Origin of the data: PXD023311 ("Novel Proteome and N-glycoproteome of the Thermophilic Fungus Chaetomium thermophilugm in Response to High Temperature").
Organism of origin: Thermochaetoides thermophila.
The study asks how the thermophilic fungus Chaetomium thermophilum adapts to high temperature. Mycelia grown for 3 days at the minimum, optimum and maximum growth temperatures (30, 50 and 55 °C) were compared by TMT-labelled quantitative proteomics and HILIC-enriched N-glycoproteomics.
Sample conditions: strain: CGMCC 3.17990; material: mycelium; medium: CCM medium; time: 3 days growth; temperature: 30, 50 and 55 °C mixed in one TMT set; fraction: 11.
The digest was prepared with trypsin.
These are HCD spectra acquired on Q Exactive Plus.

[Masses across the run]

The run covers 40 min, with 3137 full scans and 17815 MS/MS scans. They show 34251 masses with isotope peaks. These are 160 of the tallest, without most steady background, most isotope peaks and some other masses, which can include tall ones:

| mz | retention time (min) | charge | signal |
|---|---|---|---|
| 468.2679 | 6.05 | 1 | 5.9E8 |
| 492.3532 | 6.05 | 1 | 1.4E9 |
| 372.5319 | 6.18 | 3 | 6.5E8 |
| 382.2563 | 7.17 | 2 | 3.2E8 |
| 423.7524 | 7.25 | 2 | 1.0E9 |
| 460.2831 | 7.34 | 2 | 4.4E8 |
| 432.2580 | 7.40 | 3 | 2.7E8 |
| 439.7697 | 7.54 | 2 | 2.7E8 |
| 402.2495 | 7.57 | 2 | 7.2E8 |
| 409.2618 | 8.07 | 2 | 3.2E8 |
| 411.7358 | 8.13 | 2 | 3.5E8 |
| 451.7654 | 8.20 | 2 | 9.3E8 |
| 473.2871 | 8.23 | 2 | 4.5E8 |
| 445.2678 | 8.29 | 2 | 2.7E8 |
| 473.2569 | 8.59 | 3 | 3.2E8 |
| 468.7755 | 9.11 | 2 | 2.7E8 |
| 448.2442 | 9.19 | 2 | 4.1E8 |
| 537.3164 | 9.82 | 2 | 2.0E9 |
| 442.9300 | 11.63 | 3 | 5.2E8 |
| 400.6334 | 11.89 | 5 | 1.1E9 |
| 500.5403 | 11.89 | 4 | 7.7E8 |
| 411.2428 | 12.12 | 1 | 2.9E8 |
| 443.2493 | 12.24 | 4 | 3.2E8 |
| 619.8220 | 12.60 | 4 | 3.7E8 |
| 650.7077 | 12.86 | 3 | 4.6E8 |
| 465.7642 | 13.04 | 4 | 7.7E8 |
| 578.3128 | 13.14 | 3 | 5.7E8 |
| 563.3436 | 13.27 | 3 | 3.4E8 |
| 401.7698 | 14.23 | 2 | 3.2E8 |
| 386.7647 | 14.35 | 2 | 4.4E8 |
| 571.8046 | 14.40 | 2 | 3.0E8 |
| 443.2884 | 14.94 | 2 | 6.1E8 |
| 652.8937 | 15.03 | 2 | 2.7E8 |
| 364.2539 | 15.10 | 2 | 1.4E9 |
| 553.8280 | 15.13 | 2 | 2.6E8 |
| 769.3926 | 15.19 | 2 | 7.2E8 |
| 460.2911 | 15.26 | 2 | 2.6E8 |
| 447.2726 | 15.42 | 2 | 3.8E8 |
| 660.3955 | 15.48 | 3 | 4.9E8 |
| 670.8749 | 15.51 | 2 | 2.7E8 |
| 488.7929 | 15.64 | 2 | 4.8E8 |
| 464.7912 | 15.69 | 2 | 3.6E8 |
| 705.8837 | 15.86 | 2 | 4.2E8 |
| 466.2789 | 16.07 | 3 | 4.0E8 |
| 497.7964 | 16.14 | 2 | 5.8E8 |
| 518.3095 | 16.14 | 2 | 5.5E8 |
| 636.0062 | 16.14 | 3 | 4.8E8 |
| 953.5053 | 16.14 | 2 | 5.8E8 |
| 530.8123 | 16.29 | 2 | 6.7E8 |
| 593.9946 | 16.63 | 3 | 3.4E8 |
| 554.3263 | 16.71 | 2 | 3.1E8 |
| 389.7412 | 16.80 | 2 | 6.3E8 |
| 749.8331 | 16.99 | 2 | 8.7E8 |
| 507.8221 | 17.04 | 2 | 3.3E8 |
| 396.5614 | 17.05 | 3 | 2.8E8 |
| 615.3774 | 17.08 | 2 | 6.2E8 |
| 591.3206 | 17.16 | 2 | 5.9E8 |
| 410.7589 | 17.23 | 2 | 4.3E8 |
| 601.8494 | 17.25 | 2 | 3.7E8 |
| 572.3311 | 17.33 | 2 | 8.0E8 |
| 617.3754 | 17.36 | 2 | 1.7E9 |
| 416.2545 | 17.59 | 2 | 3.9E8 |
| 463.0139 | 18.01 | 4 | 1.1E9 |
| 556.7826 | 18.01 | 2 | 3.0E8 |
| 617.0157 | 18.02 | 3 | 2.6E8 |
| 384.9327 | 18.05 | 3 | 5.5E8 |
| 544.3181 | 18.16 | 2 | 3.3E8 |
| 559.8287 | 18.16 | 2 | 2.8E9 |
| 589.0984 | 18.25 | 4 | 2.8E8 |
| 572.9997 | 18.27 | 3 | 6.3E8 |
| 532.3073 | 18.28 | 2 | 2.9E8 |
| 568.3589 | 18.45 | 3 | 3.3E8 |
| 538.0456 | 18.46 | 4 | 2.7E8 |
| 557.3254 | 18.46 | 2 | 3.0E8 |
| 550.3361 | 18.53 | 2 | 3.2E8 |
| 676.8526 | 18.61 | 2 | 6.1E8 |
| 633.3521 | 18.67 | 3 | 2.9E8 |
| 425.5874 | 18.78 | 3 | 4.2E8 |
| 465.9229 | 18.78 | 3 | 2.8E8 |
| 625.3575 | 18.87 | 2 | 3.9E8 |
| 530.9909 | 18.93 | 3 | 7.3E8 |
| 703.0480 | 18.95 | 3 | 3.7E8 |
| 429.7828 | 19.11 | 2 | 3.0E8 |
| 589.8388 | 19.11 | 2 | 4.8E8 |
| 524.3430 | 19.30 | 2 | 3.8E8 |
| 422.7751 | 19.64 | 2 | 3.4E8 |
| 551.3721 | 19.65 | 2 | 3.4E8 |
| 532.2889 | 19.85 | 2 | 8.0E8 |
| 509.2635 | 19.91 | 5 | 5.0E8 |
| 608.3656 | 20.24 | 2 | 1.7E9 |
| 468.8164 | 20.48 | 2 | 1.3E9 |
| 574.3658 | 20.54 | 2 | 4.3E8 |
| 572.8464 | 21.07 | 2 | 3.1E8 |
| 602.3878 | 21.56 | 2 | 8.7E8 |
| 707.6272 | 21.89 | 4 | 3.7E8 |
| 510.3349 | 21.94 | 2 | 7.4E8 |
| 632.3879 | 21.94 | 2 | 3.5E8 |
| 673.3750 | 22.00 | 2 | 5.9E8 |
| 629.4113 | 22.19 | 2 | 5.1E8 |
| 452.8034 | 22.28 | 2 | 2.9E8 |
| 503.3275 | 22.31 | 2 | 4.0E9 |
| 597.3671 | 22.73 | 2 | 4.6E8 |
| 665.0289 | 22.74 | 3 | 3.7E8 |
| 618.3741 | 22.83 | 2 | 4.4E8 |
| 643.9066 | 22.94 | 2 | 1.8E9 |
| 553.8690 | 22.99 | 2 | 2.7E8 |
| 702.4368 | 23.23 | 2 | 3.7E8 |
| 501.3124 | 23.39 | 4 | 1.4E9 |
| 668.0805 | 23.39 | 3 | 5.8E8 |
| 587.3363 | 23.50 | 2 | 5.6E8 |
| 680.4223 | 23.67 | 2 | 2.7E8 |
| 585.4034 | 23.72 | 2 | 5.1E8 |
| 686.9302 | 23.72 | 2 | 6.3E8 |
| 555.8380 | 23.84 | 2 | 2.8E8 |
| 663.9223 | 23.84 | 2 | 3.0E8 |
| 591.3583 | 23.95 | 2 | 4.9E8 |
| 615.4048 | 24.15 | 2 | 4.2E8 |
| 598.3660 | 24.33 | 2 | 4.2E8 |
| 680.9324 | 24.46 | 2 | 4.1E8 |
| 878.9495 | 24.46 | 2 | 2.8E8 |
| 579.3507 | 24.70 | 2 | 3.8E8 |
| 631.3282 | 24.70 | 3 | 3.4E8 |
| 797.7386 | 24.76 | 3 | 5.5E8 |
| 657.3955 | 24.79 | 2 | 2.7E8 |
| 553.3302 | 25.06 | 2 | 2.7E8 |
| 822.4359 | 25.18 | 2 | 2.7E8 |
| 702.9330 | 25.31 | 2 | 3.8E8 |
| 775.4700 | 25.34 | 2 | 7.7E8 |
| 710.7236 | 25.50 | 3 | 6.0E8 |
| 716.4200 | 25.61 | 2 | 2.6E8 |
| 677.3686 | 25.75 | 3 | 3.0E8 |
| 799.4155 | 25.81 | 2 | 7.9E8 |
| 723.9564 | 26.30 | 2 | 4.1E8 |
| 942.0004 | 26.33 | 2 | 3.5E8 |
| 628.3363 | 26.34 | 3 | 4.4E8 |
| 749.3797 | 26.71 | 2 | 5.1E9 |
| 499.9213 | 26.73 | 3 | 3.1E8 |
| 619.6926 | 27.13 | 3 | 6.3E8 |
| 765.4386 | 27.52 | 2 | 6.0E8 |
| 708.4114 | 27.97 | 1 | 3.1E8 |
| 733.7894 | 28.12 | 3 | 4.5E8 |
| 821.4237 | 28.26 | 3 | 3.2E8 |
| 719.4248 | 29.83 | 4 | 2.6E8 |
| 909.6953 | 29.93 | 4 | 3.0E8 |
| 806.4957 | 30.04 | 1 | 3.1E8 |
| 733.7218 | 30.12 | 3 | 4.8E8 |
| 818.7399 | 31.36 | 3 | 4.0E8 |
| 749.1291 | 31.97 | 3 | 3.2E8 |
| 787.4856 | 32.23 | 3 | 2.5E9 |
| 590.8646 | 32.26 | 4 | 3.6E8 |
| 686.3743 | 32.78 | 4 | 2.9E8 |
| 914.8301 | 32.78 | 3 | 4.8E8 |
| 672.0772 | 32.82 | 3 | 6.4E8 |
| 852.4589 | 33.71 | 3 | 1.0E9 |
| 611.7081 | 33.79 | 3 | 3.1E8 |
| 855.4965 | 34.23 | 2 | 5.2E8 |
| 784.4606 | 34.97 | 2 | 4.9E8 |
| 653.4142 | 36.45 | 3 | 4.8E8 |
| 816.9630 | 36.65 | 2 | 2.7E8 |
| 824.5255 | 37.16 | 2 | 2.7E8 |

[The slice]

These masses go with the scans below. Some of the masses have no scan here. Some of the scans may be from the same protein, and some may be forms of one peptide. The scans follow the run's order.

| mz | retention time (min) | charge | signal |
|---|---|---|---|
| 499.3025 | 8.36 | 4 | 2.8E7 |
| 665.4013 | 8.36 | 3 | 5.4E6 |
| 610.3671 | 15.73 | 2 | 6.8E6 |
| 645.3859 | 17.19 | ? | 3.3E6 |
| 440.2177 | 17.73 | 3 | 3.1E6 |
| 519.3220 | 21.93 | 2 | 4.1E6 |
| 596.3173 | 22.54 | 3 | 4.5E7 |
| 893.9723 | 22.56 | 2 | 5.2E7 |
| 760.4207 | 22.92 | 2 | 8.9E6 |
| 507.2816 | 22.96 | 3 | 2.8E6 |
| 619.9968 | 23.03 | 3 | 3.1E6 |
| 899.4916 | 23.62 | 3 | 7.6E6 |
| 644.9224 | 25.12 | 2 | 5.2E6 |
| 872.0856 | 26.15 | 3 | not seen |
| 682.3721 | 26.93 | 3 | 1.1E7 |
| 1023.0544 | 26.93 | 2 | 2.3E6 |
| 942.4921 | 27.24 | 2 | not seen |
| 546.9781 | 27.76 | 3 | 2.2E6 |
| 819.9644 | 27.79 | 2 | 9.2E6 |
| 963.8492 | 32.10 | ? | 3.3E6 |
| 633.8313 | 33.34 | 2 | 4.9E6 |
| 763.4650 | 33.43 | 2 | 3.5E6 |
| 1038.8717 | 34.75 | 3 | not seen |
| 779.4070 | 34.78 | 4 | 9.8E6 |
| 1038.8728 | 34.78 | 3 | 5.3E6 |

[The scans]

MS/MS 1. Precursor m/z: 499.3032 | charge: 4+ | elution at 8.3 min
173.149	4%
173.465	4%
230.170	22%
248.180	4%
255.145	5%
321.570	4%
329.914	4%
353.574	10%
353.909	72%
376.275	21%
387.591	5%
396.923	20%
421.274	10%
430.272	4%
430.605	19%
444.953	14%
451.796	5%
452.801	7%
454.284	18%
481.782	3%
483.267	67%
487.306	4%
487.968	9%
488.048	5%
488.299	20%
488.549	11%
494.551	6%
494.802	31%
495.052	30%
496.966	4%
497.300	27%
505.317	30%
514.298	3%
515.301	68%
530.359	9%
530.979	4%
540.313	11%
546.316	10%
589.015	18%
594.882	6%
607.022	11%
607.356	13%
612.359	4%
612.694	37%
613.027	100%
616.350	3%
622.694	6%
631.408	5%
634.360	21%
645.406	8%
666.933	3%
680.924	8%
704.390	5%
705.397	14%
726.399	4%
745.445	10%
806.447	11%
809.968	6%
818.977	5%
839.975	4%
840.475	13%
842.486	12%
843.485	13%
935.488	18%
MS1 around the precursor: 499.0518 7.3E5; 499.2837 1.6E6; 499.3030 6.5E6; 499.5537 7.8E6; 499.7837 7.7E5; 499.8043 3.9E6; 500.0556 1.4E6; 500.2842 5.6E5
Possible identities: {"[TMT6plex]-K[TMT6plex]K[TMT6plex]DETAEEK[TMT6plex]": "high, 99%"}
From: H/ACA ribonucleoprotein complex subunit CBF5 (CBF5, G0SGK0, Chaetomium thermophilum)
Assignments:
ion	m/z
intact tag	230.170
b3^3	353.909
y1	376.275
b4^3	396.923
b5^3	430.605
b6^3	454.284
y2-H2O	487.306
prec-H2O^4	494.802
prec-NH3^4	495.052
b7^3	497.300
y2	505.317
b3^2	530.359
b8^3	540.313
b4^2	594.882
y3-H2O	616.350
y3	634.360
b5^2	645.406
b6^2	680.924
y8^2	704.390
y4	705.397
b7^2	745.445
y5	806.447
b8^2	809.968
y6	935.488

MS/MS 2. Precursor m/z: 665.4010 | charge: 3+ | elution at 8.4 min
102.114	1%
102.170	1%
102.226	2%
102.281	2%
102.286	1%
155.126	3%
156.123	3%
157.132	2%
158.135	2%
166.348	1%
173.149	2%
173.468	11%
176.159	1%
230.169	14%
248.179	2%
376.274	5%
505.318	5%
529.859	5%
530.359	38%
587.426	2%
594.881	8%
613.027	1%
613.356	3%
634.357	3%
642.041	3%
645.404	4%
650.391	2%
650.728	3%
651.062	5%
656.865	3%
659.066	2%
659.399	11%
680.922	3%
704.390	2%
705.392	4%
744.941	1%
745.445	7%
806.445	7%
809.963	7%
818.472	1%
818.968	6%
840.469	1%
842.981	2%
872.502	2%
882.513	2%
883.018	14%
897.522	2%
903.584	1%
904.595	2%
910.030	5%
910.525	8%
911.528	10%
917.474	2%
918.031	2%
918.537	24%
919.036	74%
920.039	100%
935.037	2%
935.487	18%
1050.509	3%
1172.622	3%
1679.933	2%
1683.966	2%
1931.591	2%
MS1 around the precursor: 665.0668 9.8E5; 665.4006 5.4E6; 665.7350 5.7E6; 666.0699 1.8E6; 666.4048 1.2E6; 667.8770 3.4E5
Same neutral mass as scan 1, in a different charge state and at about the same time. Shared peaks include that scan's b8^2, y1, y2, y3, y4, y5, y6 and y8^2.
Possible identities: {"[TMT6plex]-K[TMT6plex]K[TMT6plex]DETAEEK[TMT6plex]": "high, 99%"}
From: H/ACA ribonucleoprotein complex subunit CBF5 (CBF5, G0SGK0, Chaetomium thermophilum)
Assignments:
ion	m/z
intact tag	230.169
y1	376.274
y2	505.318
b3^2	530.359
b1	587.426
b4^2	594.881
y3	634.357
b5^2	645.404
prec-H2O^3	659.399
b6^2	680.922
y8^2	704.390
y4	705.392
b7^2	745.445
y5	806.445
b8^2	809.963
y6-H2O	917.474
y6	935.487
y7	1050.509

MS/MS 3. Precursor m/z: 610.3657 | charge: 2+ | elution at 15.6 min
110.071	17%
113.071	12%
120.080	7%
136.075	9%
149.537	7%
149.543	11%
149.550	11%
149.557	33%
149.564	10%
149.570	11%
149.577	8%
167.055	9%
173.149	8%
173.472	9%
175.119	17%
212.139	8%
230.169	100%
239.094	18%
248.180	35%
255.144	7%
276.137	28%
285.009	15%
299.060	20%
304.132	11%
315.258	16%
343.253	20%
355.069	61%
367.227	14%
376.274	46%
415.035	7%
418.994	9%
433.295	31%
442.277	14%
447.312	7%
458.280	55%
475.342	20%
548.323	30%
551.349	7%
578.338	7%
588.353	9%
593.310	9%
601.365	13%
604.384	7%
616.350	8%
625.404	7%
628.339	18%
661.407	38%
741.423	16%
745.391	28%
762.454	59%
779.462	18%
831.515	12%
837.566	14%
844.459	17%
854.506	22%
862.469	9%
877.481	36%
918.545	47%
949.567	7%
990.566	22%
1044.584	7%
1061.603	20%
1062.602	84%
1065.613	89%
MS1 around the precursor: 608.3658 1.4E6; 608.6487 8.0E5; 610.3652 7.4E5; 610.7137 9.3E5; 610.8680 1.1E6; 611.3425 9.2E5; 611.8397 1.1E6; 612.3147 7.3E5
Possible identities: {"[TMT6plex]-LDGTEVK[TMT6plex]": "high, 98%"}
From: Dihydroneopterin aldolase-like protein (CTHT_0053730, G0SBI8, Chaetomium thermophilum)
Assignments:
ion	m/z
intact tag	230.169
a1	315.258
b1	343.253
y1	376.274
b2	458.280
y2	475.342
a4	588.353
prec-H2O^2	601.365
y3	604.384
b4	616.350
b5	745.391
y5	762.454
b6	844.459
y6	877.481

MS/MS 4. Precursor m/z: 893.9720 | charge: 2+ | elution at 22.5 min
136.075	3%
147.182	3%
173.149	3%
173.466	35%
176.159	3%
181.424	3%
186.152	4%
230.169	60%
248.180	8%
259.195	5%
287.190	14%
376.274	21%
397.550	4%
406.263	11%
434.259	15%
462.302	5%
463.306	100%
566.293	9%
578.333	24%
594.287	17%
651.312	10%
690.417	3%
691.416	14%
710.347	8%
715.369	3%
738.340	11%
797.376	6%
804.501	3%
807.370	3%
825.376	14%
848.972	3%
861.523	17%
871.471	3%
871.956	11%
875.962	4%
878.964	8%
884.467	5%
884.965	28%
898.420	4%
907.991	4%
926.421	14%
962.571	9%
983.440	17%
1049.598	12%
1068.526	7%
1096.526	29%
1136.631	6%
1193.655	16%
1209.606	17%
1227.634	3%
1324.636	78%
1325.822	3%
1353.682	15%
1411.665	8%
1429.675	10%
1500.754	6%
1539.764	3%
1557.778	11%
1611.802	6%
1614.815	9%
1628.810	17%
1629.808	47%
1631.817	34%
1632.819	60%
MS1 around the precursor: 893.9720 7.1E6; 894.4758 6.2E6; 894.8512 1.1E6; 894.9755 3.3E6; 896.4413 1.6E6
Possible identities: {"[TMT6plex]-GFC[Carbamidomethyl]GSSTGLLDSK[TMT6plex]": "high, 99%"}
From: Allergen Asp f 4 (CTHT_0055620, G0SC22, Chaetomium thermophilum)
Assignments:
ion	m/z
intact tag	230.169
a1	259.195
b1	287.190
y1	376.274
a2	406.263
b2	434.259
y2	463.306
a3	566.293
y3	578.333
b3	594.287
b4	651.312
y4	691.416
a5	710.347
b5	738.340
a6	797.376
y5	804.501
b6-H2O	807.370
b6	825.376
y6	861.523
prec-H2O^2	884.965
a7	898.420
b7	926.421
y7	962.571
b8	983.440
y8	1049.598
a9	1068.526
b9	1096.526
y9	1136.631
y10	1193.655
b10	1209.606
b11	1324.636
y11	1353.682
b12	1411.665
y12	1500.754

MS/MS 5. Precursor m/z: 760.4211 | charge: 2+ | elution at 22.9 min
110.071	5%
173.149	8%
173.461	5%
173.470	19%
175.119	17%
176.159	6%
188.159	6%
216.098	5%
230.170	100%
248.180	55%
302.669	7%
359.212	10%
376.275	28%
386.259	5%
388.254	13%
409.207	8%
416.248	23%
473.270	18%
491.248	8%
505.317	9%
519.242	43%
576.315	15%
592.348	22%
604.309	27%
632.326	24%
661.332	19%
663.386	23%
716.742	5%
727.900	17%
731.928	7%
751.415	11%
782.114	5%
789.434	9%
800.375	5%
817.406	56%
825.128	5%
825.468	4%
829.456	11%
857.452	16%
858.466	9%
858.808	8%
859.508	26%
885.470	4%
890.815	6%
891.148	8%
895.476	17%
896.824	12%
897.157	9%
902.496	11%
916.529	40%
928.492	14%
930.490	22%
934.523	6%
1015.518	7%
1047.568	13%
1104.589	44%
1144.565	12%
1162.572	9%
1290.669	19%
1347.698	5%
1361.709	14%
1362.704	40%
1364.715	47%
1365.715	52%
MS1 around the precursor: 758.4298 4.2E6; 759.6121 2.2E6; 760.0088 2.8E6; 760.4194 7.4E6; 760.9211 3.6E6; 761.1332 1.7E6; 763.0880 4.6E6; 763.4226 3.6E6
Possible identities: {"[TMT6plex]-WGMGPVASEK[TMT6plex]": "high, 99%"}
From: H/ACA ribonucleoprotein complex subunit CBF5 (CBF5, G0SGK0, Chaetomium thermophilum)
Assignments:
ion	m/z
intact tag	230.170
y1	376.275
a1	388.254
b1	416.248
b2	473.270
y2	505.317
a3	576.315
y3	592.348
b3	604.309
b4	661.332
y4	663.386
prec-H2O^2	751.415
a6	829.456
b6	857.452
y6	859.508
y7	916.529
b7	928.492
b8	1015.518
y8	1047.568
y9	1104.589
b9	1144.565

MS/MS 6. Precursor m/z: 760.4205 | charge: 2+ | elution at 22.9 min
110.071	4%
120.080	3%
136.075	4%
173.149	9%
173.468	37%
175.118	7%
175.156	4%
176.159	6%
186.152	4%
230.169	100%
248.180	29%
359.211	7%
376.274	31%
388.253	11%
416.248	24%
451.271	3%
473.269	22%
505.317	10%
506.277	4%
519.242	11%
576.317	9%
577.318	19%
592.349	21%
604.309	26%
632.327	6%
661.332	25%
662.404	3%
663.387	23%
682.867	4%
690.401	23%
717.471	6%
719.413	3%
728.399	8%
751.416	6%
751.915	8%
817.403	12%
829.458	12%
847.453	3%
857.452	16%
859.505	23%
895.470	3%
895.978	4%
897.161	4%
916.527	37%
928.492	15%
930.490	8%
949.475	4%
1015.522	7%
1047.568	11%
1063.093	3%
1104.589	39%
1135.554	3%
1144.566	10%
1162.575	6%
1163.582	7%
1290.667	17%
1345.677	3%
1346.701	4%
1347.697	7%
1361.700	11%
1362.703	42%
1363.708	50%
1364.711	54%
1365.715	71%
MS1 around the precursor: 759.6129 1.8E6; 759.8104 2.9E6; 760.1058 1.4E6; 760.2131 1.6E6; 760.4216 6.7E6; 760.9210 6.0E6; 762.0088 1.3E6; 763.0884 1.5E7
Same precursor as scan 5 and at about the same time. Shared peaks include scan 5's y1, y2, y3, y4, y6, y7, y8 and y9.
Possible identities: {"[TMT6plex]-WGMGPVASEK[TMT6plex]": "high, 99%"}
From: H/ACA ribonucleoprotein complex subunit CBF5 (CBF5, G0SGK0, Chaetomium thermophilum)
Assignments:
ion	m/z
intact tag	230.169
y1	376.274
a1	388.253
b1	416.248
b2	473.269
y2	505.317
a3	576.317
y3	592.349
b3	604.309
b4	661.332
y4	663.387
prec-H2O^2	751.416
prec-H2O^2 iso1	751.915
a6	829.458
b6	857.452
y6	859.505
y7	916.527
b7	928.492
b8	1015.522
y8	1047.568
y9	1104.589
b9	1144.566

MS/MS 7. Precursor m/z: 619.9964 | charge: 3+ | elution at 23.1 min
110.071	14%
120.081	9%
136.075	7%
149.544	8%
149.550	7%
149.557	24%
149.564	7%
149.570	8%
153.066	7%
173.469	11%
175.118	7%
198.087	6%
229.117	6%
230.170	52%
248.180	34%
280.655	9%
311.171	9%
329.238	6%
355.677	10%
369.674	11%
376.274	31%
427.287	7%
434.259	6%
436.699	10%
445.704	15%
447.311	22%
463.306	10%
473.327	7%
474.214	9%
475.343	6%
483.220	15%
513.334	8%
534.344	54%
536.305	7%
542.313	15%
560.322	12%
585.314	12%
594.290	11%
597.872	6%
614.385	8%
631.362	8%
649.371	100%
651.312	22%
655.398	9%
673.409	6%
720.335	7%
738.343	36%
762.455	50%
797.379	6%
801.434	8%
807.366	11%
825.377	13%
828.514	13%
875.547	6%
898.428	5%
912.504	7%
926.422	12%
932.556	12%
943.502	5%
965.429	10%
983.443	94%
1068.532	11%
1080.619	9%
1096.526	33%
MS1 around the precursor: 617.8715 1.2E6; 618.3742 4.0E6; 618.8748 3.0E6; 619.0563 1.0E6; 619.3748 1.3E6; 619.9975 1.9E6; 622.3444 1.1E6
Compared with scan 4, this peptide measures about 71.04 Da heavier. The peaks in common include that scan's b2, b3, b4, b5, b6, b7, b8 and b9. Moved by the same mass: that scan's y1 to 447.311 (y2 here), y2 to 534.344 (y3 here), y3 to 649.371 (y4 here), y4 to 762.455 (y5 here), y5 to 875.547 (y6 here).
Possible identities: {"[TMT6plex]-GFC[Carbamidomethyl]GSSTGLLDSK[TMT6plex]A": "high, 99%"}
From: Allergen Asp f 4 (CTHT_0055620, G0SC22, Chaetomium thermophilum)
Assignments:
ion	m/z
imm F	120.081
int(LD)	229.117
intact tag	230.170
b2	434.259
y2	447.311
y3	534.344
int(DSK[TMT6plex]-H2O)	542.313
int(DSK[TMT6plex])	560.322
b3	594.290
y4-H2O	631.362
y4	649.371
b4	651.312
int(LDSK[TMT6plex])	673.409
b5-H2O	720.335
b5	738.343
y5	762.455
a6	797.379
b6-H2O	807.366
b6	825.377
y6	875.547
a7	898.428
b7	926.422
y7	932.556
b8-H2O	965.429
b8	983.443
a9	1068.532
b9	1096.526

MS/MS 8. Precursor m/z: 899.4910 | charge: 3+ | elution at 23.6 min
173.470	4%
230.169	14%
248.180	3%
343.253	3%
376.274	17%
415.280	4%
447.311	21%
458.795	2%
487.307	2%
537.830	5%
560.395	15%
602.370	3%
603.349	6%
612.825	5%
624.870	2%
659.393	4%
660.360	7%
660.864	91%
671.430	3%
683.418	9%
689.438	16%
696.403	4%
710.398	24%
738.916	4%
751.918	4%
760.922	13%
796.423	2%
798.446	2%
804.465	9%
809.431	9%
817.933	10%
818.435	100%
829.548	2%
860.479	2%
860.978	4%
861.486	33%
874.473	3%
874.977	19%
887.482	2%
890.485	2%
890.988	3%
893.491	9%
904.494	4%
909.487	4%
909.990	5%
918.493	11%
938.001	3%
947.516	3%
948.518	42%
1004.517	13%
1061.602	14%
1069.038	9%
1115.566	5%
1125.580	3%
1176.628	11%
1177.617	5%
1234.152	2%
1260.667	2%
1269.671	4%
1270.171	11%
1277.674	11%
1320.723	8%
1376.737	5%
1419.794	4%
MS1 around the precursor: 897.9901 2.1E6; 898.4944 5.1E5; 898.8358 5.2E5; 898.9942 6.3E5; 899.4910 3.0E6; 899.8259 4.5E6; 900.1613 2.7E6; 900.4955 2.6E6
Possible identities: {"[TMT6plex]-IK[TMT6plex]ESGTMDVTDLSGDELAK[TMT6plex]": "high, 99%"}
From: Threonine dehydratase (CTHT_0048140, G0SAX5, Chaetomium thermophilum)
Assignments:
ion	m/z
intact tag	230.169
b1	343.253
y1	376.274
b3^2	415.280
y2	447.311
b4^2	458.795
b5^2	487.307
b6^2	537.830
y3	560.395
b7^2	603.349
b8^2	660.864
y4-H2O	671.430
y4	689.438
b9^2	710.398
b10-H2O^2	751.918
b10^2	760.922
y5	804.465
b11-H2O^2	809.431
b11^2	818.435
b3	829.548
y6	861.486
b12^2	874.977
prec-H2O^3	893.491
b13-H2O^2	909.487
b13-H2O^2 iso1	909.990
b13^2	918.493
b14-H2O^2	938.001
y7	948.518
b15^2	1004.517
y8	1061.602
b16^2	1069.038
b17^2	1125.580
y9	1176.628
y18^2	1177.617
y10	1277.674
b8	1320.723
y11	1376.737
b9	1419.794

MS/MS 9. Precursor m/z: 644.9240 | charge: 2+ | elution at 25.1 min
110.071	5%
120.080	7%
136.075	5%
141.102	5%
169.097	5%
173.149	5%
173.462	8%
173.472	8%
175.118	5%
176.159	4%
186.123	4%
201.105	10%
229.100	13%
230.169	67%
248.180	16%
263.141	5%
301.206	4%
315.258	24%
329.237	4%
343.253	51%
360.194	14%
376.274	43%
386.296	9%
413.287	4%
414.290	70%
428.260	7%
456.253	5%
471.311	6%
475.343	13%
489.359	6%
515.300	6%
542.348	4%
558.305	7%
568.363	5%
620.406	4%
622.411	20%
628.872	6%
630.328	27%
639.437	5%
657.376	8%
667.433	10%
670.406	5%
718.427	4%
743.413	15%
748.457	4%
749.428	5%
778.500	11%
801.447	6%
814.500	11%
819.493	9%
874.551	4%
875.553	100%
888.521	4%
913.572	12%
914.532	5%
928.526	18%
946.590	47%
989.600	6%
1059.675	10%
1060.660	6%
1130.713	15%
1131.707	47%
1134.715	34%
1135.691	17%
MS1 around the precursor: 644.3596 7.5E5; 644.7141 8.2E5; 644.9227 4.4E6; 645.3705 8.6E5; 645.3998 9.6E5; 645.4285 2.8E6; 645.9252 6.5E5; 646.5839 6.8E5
Possible identities: {"[TMT6plex]-IAPGVFVK[TMT6plex]": "high, 99%"}
From: Uncharacterized protein (CTHT_0045720, G0S9F7, Chaetomium thermophilum)
Assignments:
ion	m/z
imm F	120.080
int(AP-CO)	141.102
int(AP)	169.097
intact tag	230.169
a1	315.258
b1	343.253
y1	376.274
a2	386.296
b2	414.290
y2	475.343
b4	568.363
y3	622.411
a5	639.437
b5	667.433
y5	778.500
b6	814.500
y6	875.553
b7	913.572
y7	946.590

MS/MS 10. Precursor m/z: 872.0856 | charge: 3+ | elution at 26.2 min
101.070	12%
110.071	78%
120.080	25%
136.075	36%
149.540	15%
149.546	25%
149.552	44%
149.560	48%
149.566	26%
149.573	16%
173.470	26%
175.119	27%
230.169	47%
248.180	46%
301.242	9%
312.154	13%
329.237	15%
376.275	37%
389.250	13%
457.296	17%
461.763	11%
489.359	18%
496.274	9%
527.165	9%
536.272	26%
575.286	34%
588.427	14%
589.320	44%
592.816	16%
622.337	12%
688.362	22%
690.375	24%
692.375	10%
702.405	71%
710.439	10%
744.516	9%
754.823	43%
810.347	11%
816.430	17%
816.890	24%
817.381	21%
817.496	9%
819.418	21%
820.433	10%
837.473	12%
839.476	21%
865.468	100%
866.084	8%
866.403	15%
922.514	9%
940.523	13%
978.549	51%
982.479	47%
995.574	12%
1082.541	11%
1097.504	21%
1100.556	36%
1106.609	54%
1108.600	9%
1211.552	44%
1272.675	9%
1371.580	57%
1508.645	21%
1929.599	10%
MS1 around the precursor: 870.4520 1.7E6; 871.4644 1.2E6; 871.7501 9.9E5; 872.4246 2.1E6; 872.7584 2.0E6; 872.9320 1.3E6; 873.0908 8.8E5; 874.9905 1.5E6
Possible identities: {"[TMT6plex]-VMEIYLQHC[Carbamidomethyl]NDYETAETLR": "high, 98%"}
From: U4/U6 snRNA-associated-splicing factor PRP24 (CTHT_0047040, G0S9S9, Chaetomium thermophilum)
Assignments:
ion	m/z
imm Q	101.070
imm H	110.071
imm Y	136.075
y1	175.119
intact tag	230.169
a1	301.242
b1	329.237
y3	389.250
int(HC[Carbamidomethyl]ND)	527.165
b3	589.320
b8^2	622.337
y6	690.375
b4	702.405
y12^2	754.823
y13-NH3^2	810.347
b11^2	816.890
y7	819.418
a5	837.473
b5	865.468
prec-H2O^3	866.084
prec-NH3^3	866.403
b6	978.549
y8	982.479
y9	1097.504
b7	1106.609
y10	1211.552
y11	1371.580
y12	1508.645

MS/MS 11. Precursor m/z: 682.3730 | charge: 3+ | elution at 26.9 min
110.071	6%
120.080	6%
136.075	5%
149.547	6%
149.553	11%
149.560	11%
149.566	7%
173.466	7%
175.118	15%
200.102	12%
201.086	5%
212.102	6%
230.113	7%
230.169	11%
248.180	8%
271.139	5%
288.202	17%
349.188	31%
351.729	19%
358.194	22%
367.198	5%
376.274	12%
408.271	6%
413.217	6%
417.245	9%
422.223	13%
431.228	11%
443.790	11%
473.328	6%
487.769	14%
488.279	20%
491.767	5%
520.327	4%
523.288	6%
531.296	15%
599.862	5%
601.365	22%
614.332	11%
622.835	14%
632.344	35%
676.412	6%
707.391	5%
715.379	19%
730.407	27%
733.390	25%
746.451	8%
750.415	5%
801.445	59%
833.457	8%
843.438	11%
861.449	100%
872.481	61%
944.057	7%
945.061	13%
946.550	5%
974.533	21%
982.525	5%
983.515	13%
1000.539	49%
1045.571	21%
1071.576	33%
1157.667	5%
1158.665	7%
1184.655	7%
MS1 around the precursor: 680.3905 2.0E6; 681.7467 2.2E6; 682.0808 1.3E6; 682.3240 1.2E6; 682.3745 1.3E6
Possible identities: {"[TMT6plex]-ATETTQLAQAAEIAELR": "high, 99%"}
From: Nuclear distribution protein (CTHT_0010570, G0S0M7, Chaetomium thermophilum)
Assignments:
ion	m/z
y1	175.118
int(AQ)	200.102
int(AE)	201.086
int(TQ-H2O)	212.102
int(TQ)	230.113
intact tag	230.169
int(AQA)	271.139
y2	288.202
y3	417.245
y4	488.279
y9-H2O^2	491.767
b3	531.296
y5	601.365
b4-H2O	614.332
b4	632.344
y13^2	707.391
b5-H2O	715.379
y6	730.407
b5	733.390
y7	801.445
a6	833.457
b6-H2O	843.438
b6	861.449
y8	872.481
b7	974.533
y9-H2O	982.525
y9-NH3	983.515
y9	1000.539
b8	1045.571
y10	1071.576
y11	1184.655

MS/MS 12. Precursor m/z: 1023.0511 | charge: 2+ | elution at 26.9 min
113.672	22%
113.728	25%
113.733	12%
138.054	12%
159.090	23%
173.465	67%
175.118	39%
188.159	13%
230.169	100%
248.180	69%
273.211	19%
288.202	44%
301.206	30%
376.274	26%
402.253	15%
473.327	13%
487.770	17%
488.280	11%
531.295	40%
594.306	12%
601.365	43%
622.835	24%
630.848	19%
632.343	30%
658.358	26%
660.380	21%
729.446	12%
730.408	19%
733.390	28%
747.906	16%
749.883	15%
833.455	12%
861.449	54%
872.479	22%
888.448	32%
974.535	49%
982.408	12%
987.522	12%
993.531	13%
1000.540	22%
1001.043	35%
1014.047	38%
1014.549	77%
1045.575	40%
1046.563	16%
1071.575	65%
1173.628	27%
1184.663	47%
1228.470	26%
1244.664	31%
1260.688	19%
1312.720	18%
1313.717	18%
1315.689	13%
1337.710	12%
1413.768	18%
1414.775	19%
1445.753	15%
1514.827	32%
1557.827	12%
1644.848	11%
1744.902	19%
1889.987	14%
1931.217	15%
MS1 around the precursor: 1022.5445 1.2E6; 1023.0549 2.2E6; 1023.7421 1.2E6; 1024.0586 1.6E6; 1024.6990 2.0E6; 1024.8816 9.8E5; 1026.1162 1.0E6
The same neutral mass as scan 11, at another charge and at about the same time. Shared peaks include scan 11's y2, y4, y5, y6, y8, y9, y10 and y11.
Possible identities: {"[TMT6plex]-ATETTQLAQAAEIAELR": "high, 99%"}
From: Nuclear distribution protein (CTHT_0010570, G0S0M7, Chaetomium thermophilum)
Assignments:
ion	m/z
y1	175.118
intact tag	230.169
a1	273.211
y2	288.202
b1	301.206
b2	402.253
y4	488.280
b3	531.295
y5	601.365
b4	632.343
y6	730.408
b5	733.390
a6	833.455
b6	861.449
y8	872.479
b7	974.535
y9	1000.540
prec-H2O^2	1014.047
prec-NH3^2	1014.549
b8	1045.575
y10	1071.575
b9	1173.628
y11	1184.663
b10	1244.664
y12	1312.720
y12 iso1	1313.717
b11	1315.689
y13	1413.768
y13 iso1	1414.775
b13	1557.827
y16	1744.902

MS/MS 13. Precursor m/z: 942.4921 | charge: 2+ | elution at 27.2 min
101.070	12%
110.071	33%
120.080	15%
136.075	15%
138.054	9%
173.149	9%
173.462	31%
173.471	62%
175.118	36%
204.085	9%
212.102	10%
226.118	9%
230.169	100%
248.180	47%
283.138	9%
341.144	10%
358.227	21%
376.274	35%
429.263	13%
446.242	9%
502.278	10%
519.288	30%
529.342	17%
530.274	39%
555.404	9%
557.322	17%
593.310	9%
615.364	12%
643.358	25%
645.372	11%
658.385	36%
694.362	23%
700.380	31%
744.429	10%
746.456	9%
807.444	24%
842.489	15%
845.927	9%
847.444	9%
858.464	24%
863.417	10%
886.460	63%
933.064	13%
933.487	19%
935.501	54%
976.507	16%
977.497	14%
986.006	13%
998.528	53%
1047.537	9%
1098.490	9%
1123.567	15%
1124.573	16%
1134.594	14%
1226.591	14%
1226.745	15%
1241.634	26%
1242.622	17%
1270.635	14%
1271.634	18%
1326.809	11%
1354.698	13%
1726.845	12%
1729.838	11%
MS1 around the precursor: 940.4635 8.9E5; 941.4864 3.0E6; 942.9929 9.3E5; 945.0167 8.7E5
Possible identities: {"[TMT6plex]-GNEIGWPQDELAIGR": "high, 99%"}
From: U4/U6 snRNA-associated-splicing factor PRP24 (CTHT_0047040, G0S9S9, Chaetomium thermophilum)
Assignments:
ion	m/z
imm Q	101.070
y1	175.118
intact tag	230.169
int(PQD)	341.144
a3	502.278
y5	529.342
b3	530.274
a4	615.364
b4	643.358
y6	658.385
b5	700.380
a6	858.464
b6	886.460
prec-H2O^2	933.487
y9	998.528
b9	1226.591
y11	1241.634
y12	1354.698

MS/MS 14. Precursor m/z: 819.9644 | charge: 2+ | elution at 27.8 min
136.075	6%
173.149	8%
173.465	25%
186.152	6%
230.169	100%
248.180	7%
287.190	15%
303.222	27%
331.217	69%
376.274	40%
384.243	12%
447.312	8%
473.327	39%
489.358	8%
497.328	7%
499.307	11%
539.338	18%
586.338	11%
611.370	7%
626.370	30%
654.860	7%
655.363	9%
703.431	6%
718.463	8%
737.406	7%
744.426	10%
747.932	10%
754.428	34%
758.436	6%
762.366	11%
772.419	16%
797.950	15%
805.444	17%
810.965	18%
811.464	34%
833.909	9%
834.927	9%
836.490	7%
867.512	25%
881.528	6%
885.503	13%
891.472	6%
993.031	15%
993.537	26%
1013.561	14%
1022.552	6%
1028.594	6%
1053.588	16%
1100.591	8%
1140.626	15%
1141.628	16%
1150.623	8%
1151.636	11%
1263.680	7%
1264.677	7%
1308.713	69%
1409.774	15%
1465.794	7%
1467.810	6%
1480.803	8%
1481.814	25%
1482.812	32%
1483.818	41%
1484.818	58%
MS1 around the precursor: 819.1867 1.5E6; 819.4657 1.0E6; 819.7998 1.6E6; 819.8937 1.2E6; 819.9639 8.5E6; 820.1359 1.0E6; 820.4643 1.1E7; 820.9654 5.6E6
Possible identities: {"[TMT6plex]-TPASWLQSYK[TMT6plex]": "high, 99%"}
From: H/ACA ribonucleoprotein complex subunit CBF5 (CBF5, G0SGK0, Chaetomium thermophilum)
Assignments:
ion	m/z
imm Y	136.075
intact tag	230.169
a1	303.222
b1	331.217
y1	376.274
b3	499.307
y2	539.338
b4	586.338
y3	626.370
y9^2	654.860
y9^2 iso1	655.363
y4-NH3	737.406
a5	744.426
y4	754.428
b5	772.419
prec-H2O^2	810.965
prec-H2O^2 iso1	811.464
y5	867.512
b6	885.503
b7	1013.561
y6	1053.588
b8	1100.591
y7	1140.626
y7 iso1	1141.628
y9	1308.713

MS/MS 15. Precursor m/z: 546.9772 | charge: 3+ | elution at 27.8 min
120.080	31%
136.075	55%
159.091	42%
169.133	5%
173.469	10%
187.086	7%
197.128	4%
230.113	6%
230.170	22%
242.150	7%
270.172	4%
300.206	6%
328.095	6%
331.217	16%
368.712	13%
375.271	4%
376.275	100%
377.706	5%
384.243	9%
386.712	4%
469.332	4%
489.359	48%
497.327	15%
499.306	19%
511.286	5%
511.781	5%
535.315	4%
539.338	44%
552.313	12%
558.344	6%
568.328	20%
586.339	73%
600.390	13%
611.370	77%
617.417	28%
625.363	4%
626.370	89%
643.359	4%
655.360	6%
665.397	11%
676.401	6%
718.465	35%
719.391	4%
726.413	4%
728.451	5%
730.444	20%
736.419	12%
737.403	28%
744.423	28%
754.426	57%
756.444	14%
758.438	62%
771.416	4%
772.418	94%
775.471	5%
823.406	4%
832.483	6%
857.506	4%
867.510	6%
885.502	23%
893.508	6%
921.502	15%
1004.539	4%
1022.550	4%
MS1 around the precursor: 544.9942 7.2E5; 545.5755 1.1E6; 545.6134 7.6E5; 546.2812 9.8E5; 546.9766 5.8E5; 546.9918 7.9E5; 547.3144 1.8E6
Same neutral mass as scan 14, at another charge and at about the same time. The peaks in common include scan 14's b4, b5, b6, y1, y2, y3, y4 and y5.
Possible identities: {"[TMT6plex]-TPASWLQSYK[TMT6plex]": "high, 99%"}
From: H/ACA ribonucleoprotein complex subunit CBF5 (CBF5, G0SGK0, Chaetomium thermophilum)
Assignments:
ion	m/z
imm Y	136.075
imm W	159.091
intact tag	230.170
int(LQ)	242.150
y2^2	270.172
b1	331.217
y4-H2O^2	368.712
y1	376.275
b3	499.306
y2	539.338
a4	558.344
b4-H2O	568.328
b4	586.339
y3	626.370
y4-H2O	736.419
y4-NH3	737.403
a5	744.423
y4	754.426
b5	772.418
a6	857.506
y5	867.510
b6	885.502

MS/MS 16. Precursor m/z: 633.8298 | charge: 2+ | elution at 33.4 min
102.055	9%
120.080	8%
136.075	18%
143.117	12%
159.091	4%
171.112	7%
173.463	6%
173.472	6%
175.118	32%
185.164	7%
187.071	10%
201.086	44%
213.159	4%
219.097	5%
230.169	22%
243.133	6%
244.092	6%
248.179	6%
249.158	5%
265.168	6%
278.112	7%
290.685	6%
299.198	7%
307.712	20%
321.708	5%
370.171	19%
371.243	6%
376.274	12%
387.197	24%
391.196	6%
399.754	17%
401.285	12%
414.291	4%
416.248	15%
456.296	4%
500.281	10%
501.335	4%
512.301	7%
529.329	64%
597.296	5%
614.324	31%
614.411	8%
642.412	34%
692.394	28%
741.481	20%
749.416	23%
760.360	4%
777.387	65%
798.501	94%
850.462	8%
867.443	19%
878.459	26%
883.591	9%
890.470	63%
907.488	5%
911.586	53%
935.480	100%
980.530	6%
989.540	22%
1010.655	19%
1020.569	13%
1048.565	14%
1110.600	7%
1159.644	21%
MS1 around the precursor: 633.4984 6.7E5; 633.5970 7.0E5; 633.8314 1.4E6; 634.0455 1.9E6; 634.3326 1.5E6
Possible identities: {"[TMT6plex]-WLYGEGLEA": "fairly high, 90%"}
From: nicotinamidase (CTHT_0055280, G0SBY9, Chaetomium thermophilum)
Assignments:
ion	m/z
imm E	102.055
imm Y	136.075
imm W	159.091
y2-H2O	201.086
y2	219.097
intact tag	230.169
int(GEG)	244.092
b1	416.248
a2	501.335
b2	529.329
b3	692.394
b4	749.416
a5	850.462
b5	878.459
a6	907.488
b6	935.480
a7	1020.569
b7	1048.565

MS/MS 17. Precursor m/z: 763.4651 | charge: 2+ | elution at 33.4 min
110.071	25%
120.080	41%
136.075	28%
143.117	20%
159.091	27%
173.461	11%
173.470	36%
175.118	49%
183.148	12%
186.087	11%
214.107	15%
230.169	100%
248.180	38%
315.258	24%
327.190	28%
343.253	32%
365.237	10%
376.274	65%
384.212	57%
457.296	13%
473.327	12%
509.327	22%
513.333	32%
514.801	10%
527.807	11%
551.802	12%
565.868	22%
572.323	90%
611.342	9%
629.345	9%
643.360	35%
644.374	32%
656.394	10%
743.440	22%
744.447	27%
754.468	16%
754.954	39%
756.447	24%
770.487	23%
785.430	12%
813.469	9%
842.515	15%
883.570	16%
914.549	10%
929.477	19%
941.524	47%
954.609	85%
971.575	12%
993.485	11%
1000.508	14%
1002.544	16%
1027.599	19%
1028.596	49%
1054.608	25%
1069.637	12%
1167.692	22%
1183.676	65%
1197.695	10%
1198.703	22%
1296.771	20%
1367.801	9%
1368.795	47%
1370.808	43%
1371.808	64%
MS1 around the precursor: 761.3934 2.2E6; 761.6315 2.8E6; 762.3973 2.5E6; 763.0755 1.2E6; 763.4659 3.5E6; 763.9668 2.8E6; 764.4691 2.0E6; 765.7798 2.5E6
Possible identities: {"[TMT6plex]-INN[Deamidated]ALGQLLLAR": "high, 99%"}
From: Tryptophan synthase (CTHT_0000630, G0RYU7, Chaetomium thermophilum)
Assignments:
ion	m/z
y1	175.118
intact tag	230.169
a1	315.258
b1	343.253
b2	457.296
b3	572.323
b4	643.360
prec-NH3^2	754.954
b5	756.447
y7	770.487
b6	813.469
y8	883.570
b7	941.524
y9	954.609
b8	1054.608
y10	1069.637
b9	1167.692
y11	1183.676

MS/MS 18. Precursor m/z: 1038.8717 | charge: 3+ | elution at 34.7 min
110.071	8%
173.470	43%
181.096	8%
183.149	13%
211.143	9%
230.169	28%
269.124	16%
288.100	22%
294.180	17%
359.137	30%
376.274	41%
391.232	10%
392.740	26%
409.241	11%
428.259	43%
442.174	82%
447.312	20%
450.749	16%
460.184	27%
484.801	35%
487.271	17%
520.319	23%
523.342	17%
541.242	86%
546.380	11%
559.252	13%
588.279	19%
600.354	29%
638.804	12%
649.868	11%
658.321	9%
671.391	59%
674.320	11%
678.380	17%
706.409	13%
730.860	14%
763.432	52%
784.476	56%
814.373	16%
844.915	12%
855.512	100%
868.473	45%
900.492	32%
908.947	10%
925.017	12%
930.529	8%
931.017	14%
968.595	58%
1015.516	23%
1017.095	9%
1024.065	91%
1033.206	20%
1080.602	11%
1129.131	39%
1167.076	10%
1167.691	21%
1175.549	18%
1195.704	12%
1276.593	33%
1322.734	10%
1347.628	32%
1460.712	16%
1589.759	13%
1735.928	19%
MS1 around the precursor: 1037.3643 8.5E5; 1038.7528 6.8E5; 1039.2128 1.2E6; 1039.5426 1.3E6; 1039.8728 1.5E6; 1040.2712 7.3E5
Possible identities: {"[TMT6plex]-GEAIAIAIAQMGAVELATC[Carbamidomethyl]DHGC[Carbamidomethyl]VAK[TMT6plex]": "high, 99%"}
From: H/ACA ribonucleoprotein complex subunit CBF5 (CBF5, G0SGK0, Chaetomium thermophilum)
Assignments:
ion	m/z
imm H	110.071
intact tag	230.169
y1	376.274
y2	447.312
y6^2	450.749
b3	487.271
y3	546.380
y8^2	588.279
b4	600.354
y9^2	638.804
b5	671.391
y10^2	674.320
y4	706.409
y11^2	730.860
y5	763.432
b6	784.476
y13^2	844.915
b7	855.512
y6	900.492
y15^2	908.947
b8	968.595
y7	1015.516
prec-NH3^3	1033.206
b10	1167.691
y8	1175.549
y9	1276.593
y10	1347.628
y11	1460.712
y12	1589.759

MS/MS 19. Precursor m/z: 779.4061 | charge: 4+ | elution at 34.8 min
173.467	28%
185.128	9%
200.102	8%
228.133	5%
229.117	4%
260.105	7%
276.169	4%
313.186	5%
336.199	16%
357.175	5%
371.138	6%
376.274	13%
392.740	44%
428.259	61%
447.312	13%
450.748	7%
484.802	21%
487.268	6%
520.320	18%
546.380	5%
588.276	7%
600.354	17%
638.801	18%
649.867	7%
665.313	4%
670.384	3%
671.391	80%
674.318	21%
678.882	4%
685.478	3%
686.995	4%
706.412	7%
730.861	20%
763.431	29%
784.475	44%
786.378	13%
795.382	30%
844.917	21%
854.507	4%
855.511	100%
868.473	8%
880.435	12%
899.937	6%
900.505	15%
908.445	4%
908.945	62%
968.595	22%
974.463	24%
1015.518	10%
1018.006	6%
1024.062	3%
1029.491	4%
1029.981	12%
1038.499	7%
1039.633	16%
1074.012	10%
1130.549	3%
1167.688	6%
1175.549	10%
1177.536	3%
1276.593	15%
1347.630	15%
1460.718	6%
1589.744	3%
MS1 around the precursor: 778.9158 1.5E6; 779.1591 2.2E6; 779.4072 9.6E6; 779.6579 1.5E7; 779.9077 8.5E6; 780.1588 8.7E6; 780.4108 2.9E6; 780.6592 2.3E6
Same neutral mass as scan 18, at another charge and at about the same time. Shared peaks include scan 18's y9^2, y10, y10^2, y11, y11^2, y12, y13^2 and y15^2.
Possible identities: {"[TMT6plex]-GEAIAIAIAQMGAVELATC[Carbamidomethyl]DHGC[Carbamidomethyl]VAK[TMT6plex]": "high, 99%"}
From: H/ACA ribonucleoprotein complex subunit CBF5 (CBF5, G0SGK0, Chaetomium thermophilum)
Assignments:
ion	m/z
int(AI)	185.128
int(AQ)	200.102
int(GAV)	228.133
int(VE)	229.117
int(QM)	260.105
int(IAQ)	313.186
int(GAVE)	357.175
y1	376.274
y2	447.312
y6^2	450.748
b3	487.268
y3	546.380
y8^2	588.276
b4	600.354
y9^2	638.801
y10-H2O^2	665.313
b5	671.391
y10^2	674.318
y4	706.412
y11^2	730.861
y5	763.431
b6	784.475
y12-H2O^2	786.378
y12^2	795.382
y13^2	844.917
b7	855.511
y14^2	880.435
y15-H2O^2	899.937
y15^2	908.945
b8	968.595
y16^2	974.463
y7	1015.518
y17-H2O^2	1029.491
y17-NH3^2	1029.981
y17^2	1038.499
b9	1039.633
y18^2	1074.012
y19^2	1130.549
b10	1167.688
y8	1175.549
y9	1276.593
y10	1347.630
y11	1460.718
y12	1589.744

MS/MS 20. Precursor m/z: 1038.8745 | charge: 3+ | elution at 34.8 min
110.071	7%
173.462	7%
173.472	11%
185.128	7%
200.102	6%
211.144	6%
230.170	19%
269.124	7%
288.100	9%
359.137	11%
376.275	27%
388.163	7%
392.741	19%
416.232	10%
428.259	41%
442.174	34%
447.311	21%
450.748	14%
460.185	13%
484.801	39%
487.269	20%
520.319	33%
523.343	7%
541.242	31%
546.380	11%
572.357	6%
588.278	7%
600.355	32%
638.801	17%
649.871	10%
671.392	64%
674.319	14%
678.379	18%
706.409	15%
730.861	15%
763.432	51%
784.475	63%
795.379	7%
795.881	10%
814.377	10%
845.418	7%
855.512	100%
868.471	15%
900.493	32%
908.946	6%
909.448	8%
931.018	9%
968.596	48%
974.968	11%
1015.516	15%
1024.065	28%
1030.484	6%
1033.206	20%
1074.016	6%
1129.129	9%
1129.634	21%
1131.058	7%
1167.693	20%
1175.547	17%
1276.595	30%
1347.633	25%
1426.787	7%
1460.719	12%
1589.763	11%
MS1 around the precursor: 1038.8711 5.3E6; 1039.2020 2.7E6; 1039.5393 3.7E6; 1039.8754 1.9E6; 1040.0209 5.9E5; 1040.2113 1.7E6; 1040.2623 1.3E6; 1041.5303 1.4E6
The same neutral mass as scan 19, at another charge and at about the same time. Recurring here: scan 19's y10, y10^2, y11, y11^2, y12, y12^2, y15^2 and y18^2.
Possible identities: {"[TMT6plex]-GEAIAIAIAQMGAVELATC[Carbamidomethyl]DHGC[Carbamidomethyl]VAK[TMT6plex]": "high, 99%"}
From: H/ACA ribonucleoprotein complex subunit CBF5 (CBF5, G0SGK0, Chaetomium thermophilum)
Assignments:
ion	m/z
imm H	110.071
int(AI)	185.128
int(AQ)	200.102
intact tag	230.170
y1	376.275
int(AQMG)	388.163
b2	416.232
y2	447.311
y6^2	450.748
b3	487.269
y3	546.380
a4	572.357
y8^2	588.278
b4	600.355
y9^2	638.801
b5	671.392
y10^2	674.319
y4	706.409
y11^2	730.861
y5	763.432
b6	784.475
y12^2	795.379
y12^2 iso1	795.881
b7	855.512
y6	900.493
y15^2	908.946
y15^2 iso1	909.448
b8	968.596
y7	1015.516
prec-NH3^3	1033.206
y18^2	1074.016
b10	1167.693
y8	1175.547
y9	1276.595
y10	1347.633
b13	1426.787
y11	1460.719
y12	1589.763

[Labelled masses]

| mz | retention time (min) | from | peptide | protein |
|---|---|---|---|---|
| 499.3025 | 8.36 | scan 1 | [TMT6plex]-K[TMT6plex]K[TMT6plex]DETAEEK[TMT6plex] | CBF5 |
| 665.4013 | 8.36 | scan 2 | [TMT6plex]-K[TMT6plex]K[TMT6plex]DETAEEK[TMT6plex] | CBF5 |
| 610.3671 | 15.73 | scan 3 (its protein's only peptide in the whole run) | [TMT6plex]-LDGTEVK[TMT6plex] | Dihydroneopterin aldolase-like protein (G0SBI8) (rests on one peptide) |
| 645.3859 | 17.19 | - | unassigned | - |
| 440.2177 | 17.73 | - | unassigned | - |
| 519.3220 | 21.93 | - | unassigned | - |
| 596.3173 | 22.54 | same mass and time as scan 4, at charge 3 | [TMT6plex]-GFC[Carbamidomethyl]GSSTGLLDSK[TMT6plex] | Allergen Asp f 4 (G0SC22) |
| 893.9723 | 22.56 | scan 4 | [TMT6plex]-GFC[Carbamidomethyl]GSSTGLLDSK[TMT6plex] | Allergen Asp f 4 (G0SC22) |
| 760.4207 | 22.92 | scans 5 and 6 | [TMT6plex]-WGMGPVASEK[TMT6plex] | CBF5 |
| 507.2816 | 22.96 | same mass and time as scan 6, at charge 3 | [TMT6plex]-WGMGPVASEK[TMT6plex] | CBF5 |
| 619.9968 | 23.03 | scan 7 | [TMT6plex]-GFC[Carbamidomethyl]GSSTGLLDSK[TMT6plex]A | Allergen Asp f 4 (G0SC22) |
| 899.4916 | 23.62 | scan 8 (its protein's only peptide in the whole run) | [TMT6plex]-IK[TMT6plex]ESGTMDVTDLSGDELAK[TMT6plex] | Threonine dehydratase (G0SAX5) (rests on one peptide) |
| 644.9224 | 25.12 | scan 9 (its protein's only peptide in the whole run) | [TMT6plex]-IAPGVFVK[TMT6plex] | Uncharacterized protein (G0S9F7) (rests on one peptide) |
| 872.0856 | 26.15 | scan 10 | [TMT6plex]-VMEIYLQHC[Carbamidomethyl]NDYETAETLR | U4/U6 snRNA-associated-splicing factor PRP24 (G0S9S9) |
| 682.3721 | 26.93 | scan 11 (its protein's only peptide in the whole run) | [TMT6plex]-ATETTQLAQAAEIAELR | Nuclear distribution protein (G0S0M7) (rests on one peptide) |
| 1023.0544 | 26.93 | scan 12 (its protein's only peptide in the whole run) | [TMT6plex]-ATETTQLAQAAEIAELR | Nuclear distribution protein (G0S0M7) (rests on one peptide) |
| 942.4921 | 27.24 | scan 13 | [TMT6plex]-GNEIGWPQDELAIGR | U4/U6 snRNA-associated-splicing factor PRP24 (G0S9S9) |
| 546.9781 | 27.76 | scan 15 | [TMT6plex]-TPASWLQSYK[TMT6plex] | CBF5 |
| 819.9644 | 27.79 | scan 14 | [TMT6plex]-TPASWLQSYK[TMT6plex] | CBF5 |
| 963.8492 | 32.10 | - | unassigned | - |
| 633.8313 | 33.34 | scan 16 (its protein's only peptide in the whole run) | [TMT6plex]-WLYGEGLEA | nicotinamidase (G0SBY9) (rests on one peptide) |
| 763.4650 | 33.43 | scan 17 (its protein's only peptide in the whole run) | [TMT6plex]-INN[Deamidated]ALGQLLLAR | Tryptophan synthase (G0RYU7) (rests on one peptide) |
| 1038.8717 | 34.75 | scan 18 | [TMT6plex]-GEAIAIAIAQMGAVELATC[Carbamidomethyl]DHGC[Carbamidomethyl]VAK[TMT6plex] | CBF5 |
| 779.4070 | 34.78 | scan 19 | [TMT6plex]-GEAIAIAIAQMGAVELATC[Carbamidomethyl]DHGC[Carbamidomethyl]VAK[TMT6plex] | CBF5 |
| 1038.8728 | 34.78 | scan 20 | [TMT6plex]-GEAIAIAIAQMGAVELATC[Carbamidomethyl]DHGC[Carbamidomethyl]VAK[TMT6plex] | CBF5 |

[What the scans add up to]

- Scans 1, 2, 5, 6, 14, 15, 18, 19 and 20: 4 peptides of H/ACA ribonucleoprotein complex subunit CBF5 (CBF5, G0SGK0, Chaetomium thermophilum). These scans cover residues 323-348, 363-372, 391-400 and 452-460 of its 483 residues.
- Scans 4 and 7: 2 peptides of Allergen Asp f 4 (CTHT_0055620, G0SC22, Chaetomium thermophilum). These scans cover residues 83-96 of its 297 residues.
- Scans 10 and 13: 2 peptides of U4/U6 snRNA-associated-splicing factor PRP24 (CTHT_0047040, G0S9S9, Chaetomium thermophilum). These scans cover residues 66-80 and 493-511 of its 1069 residues.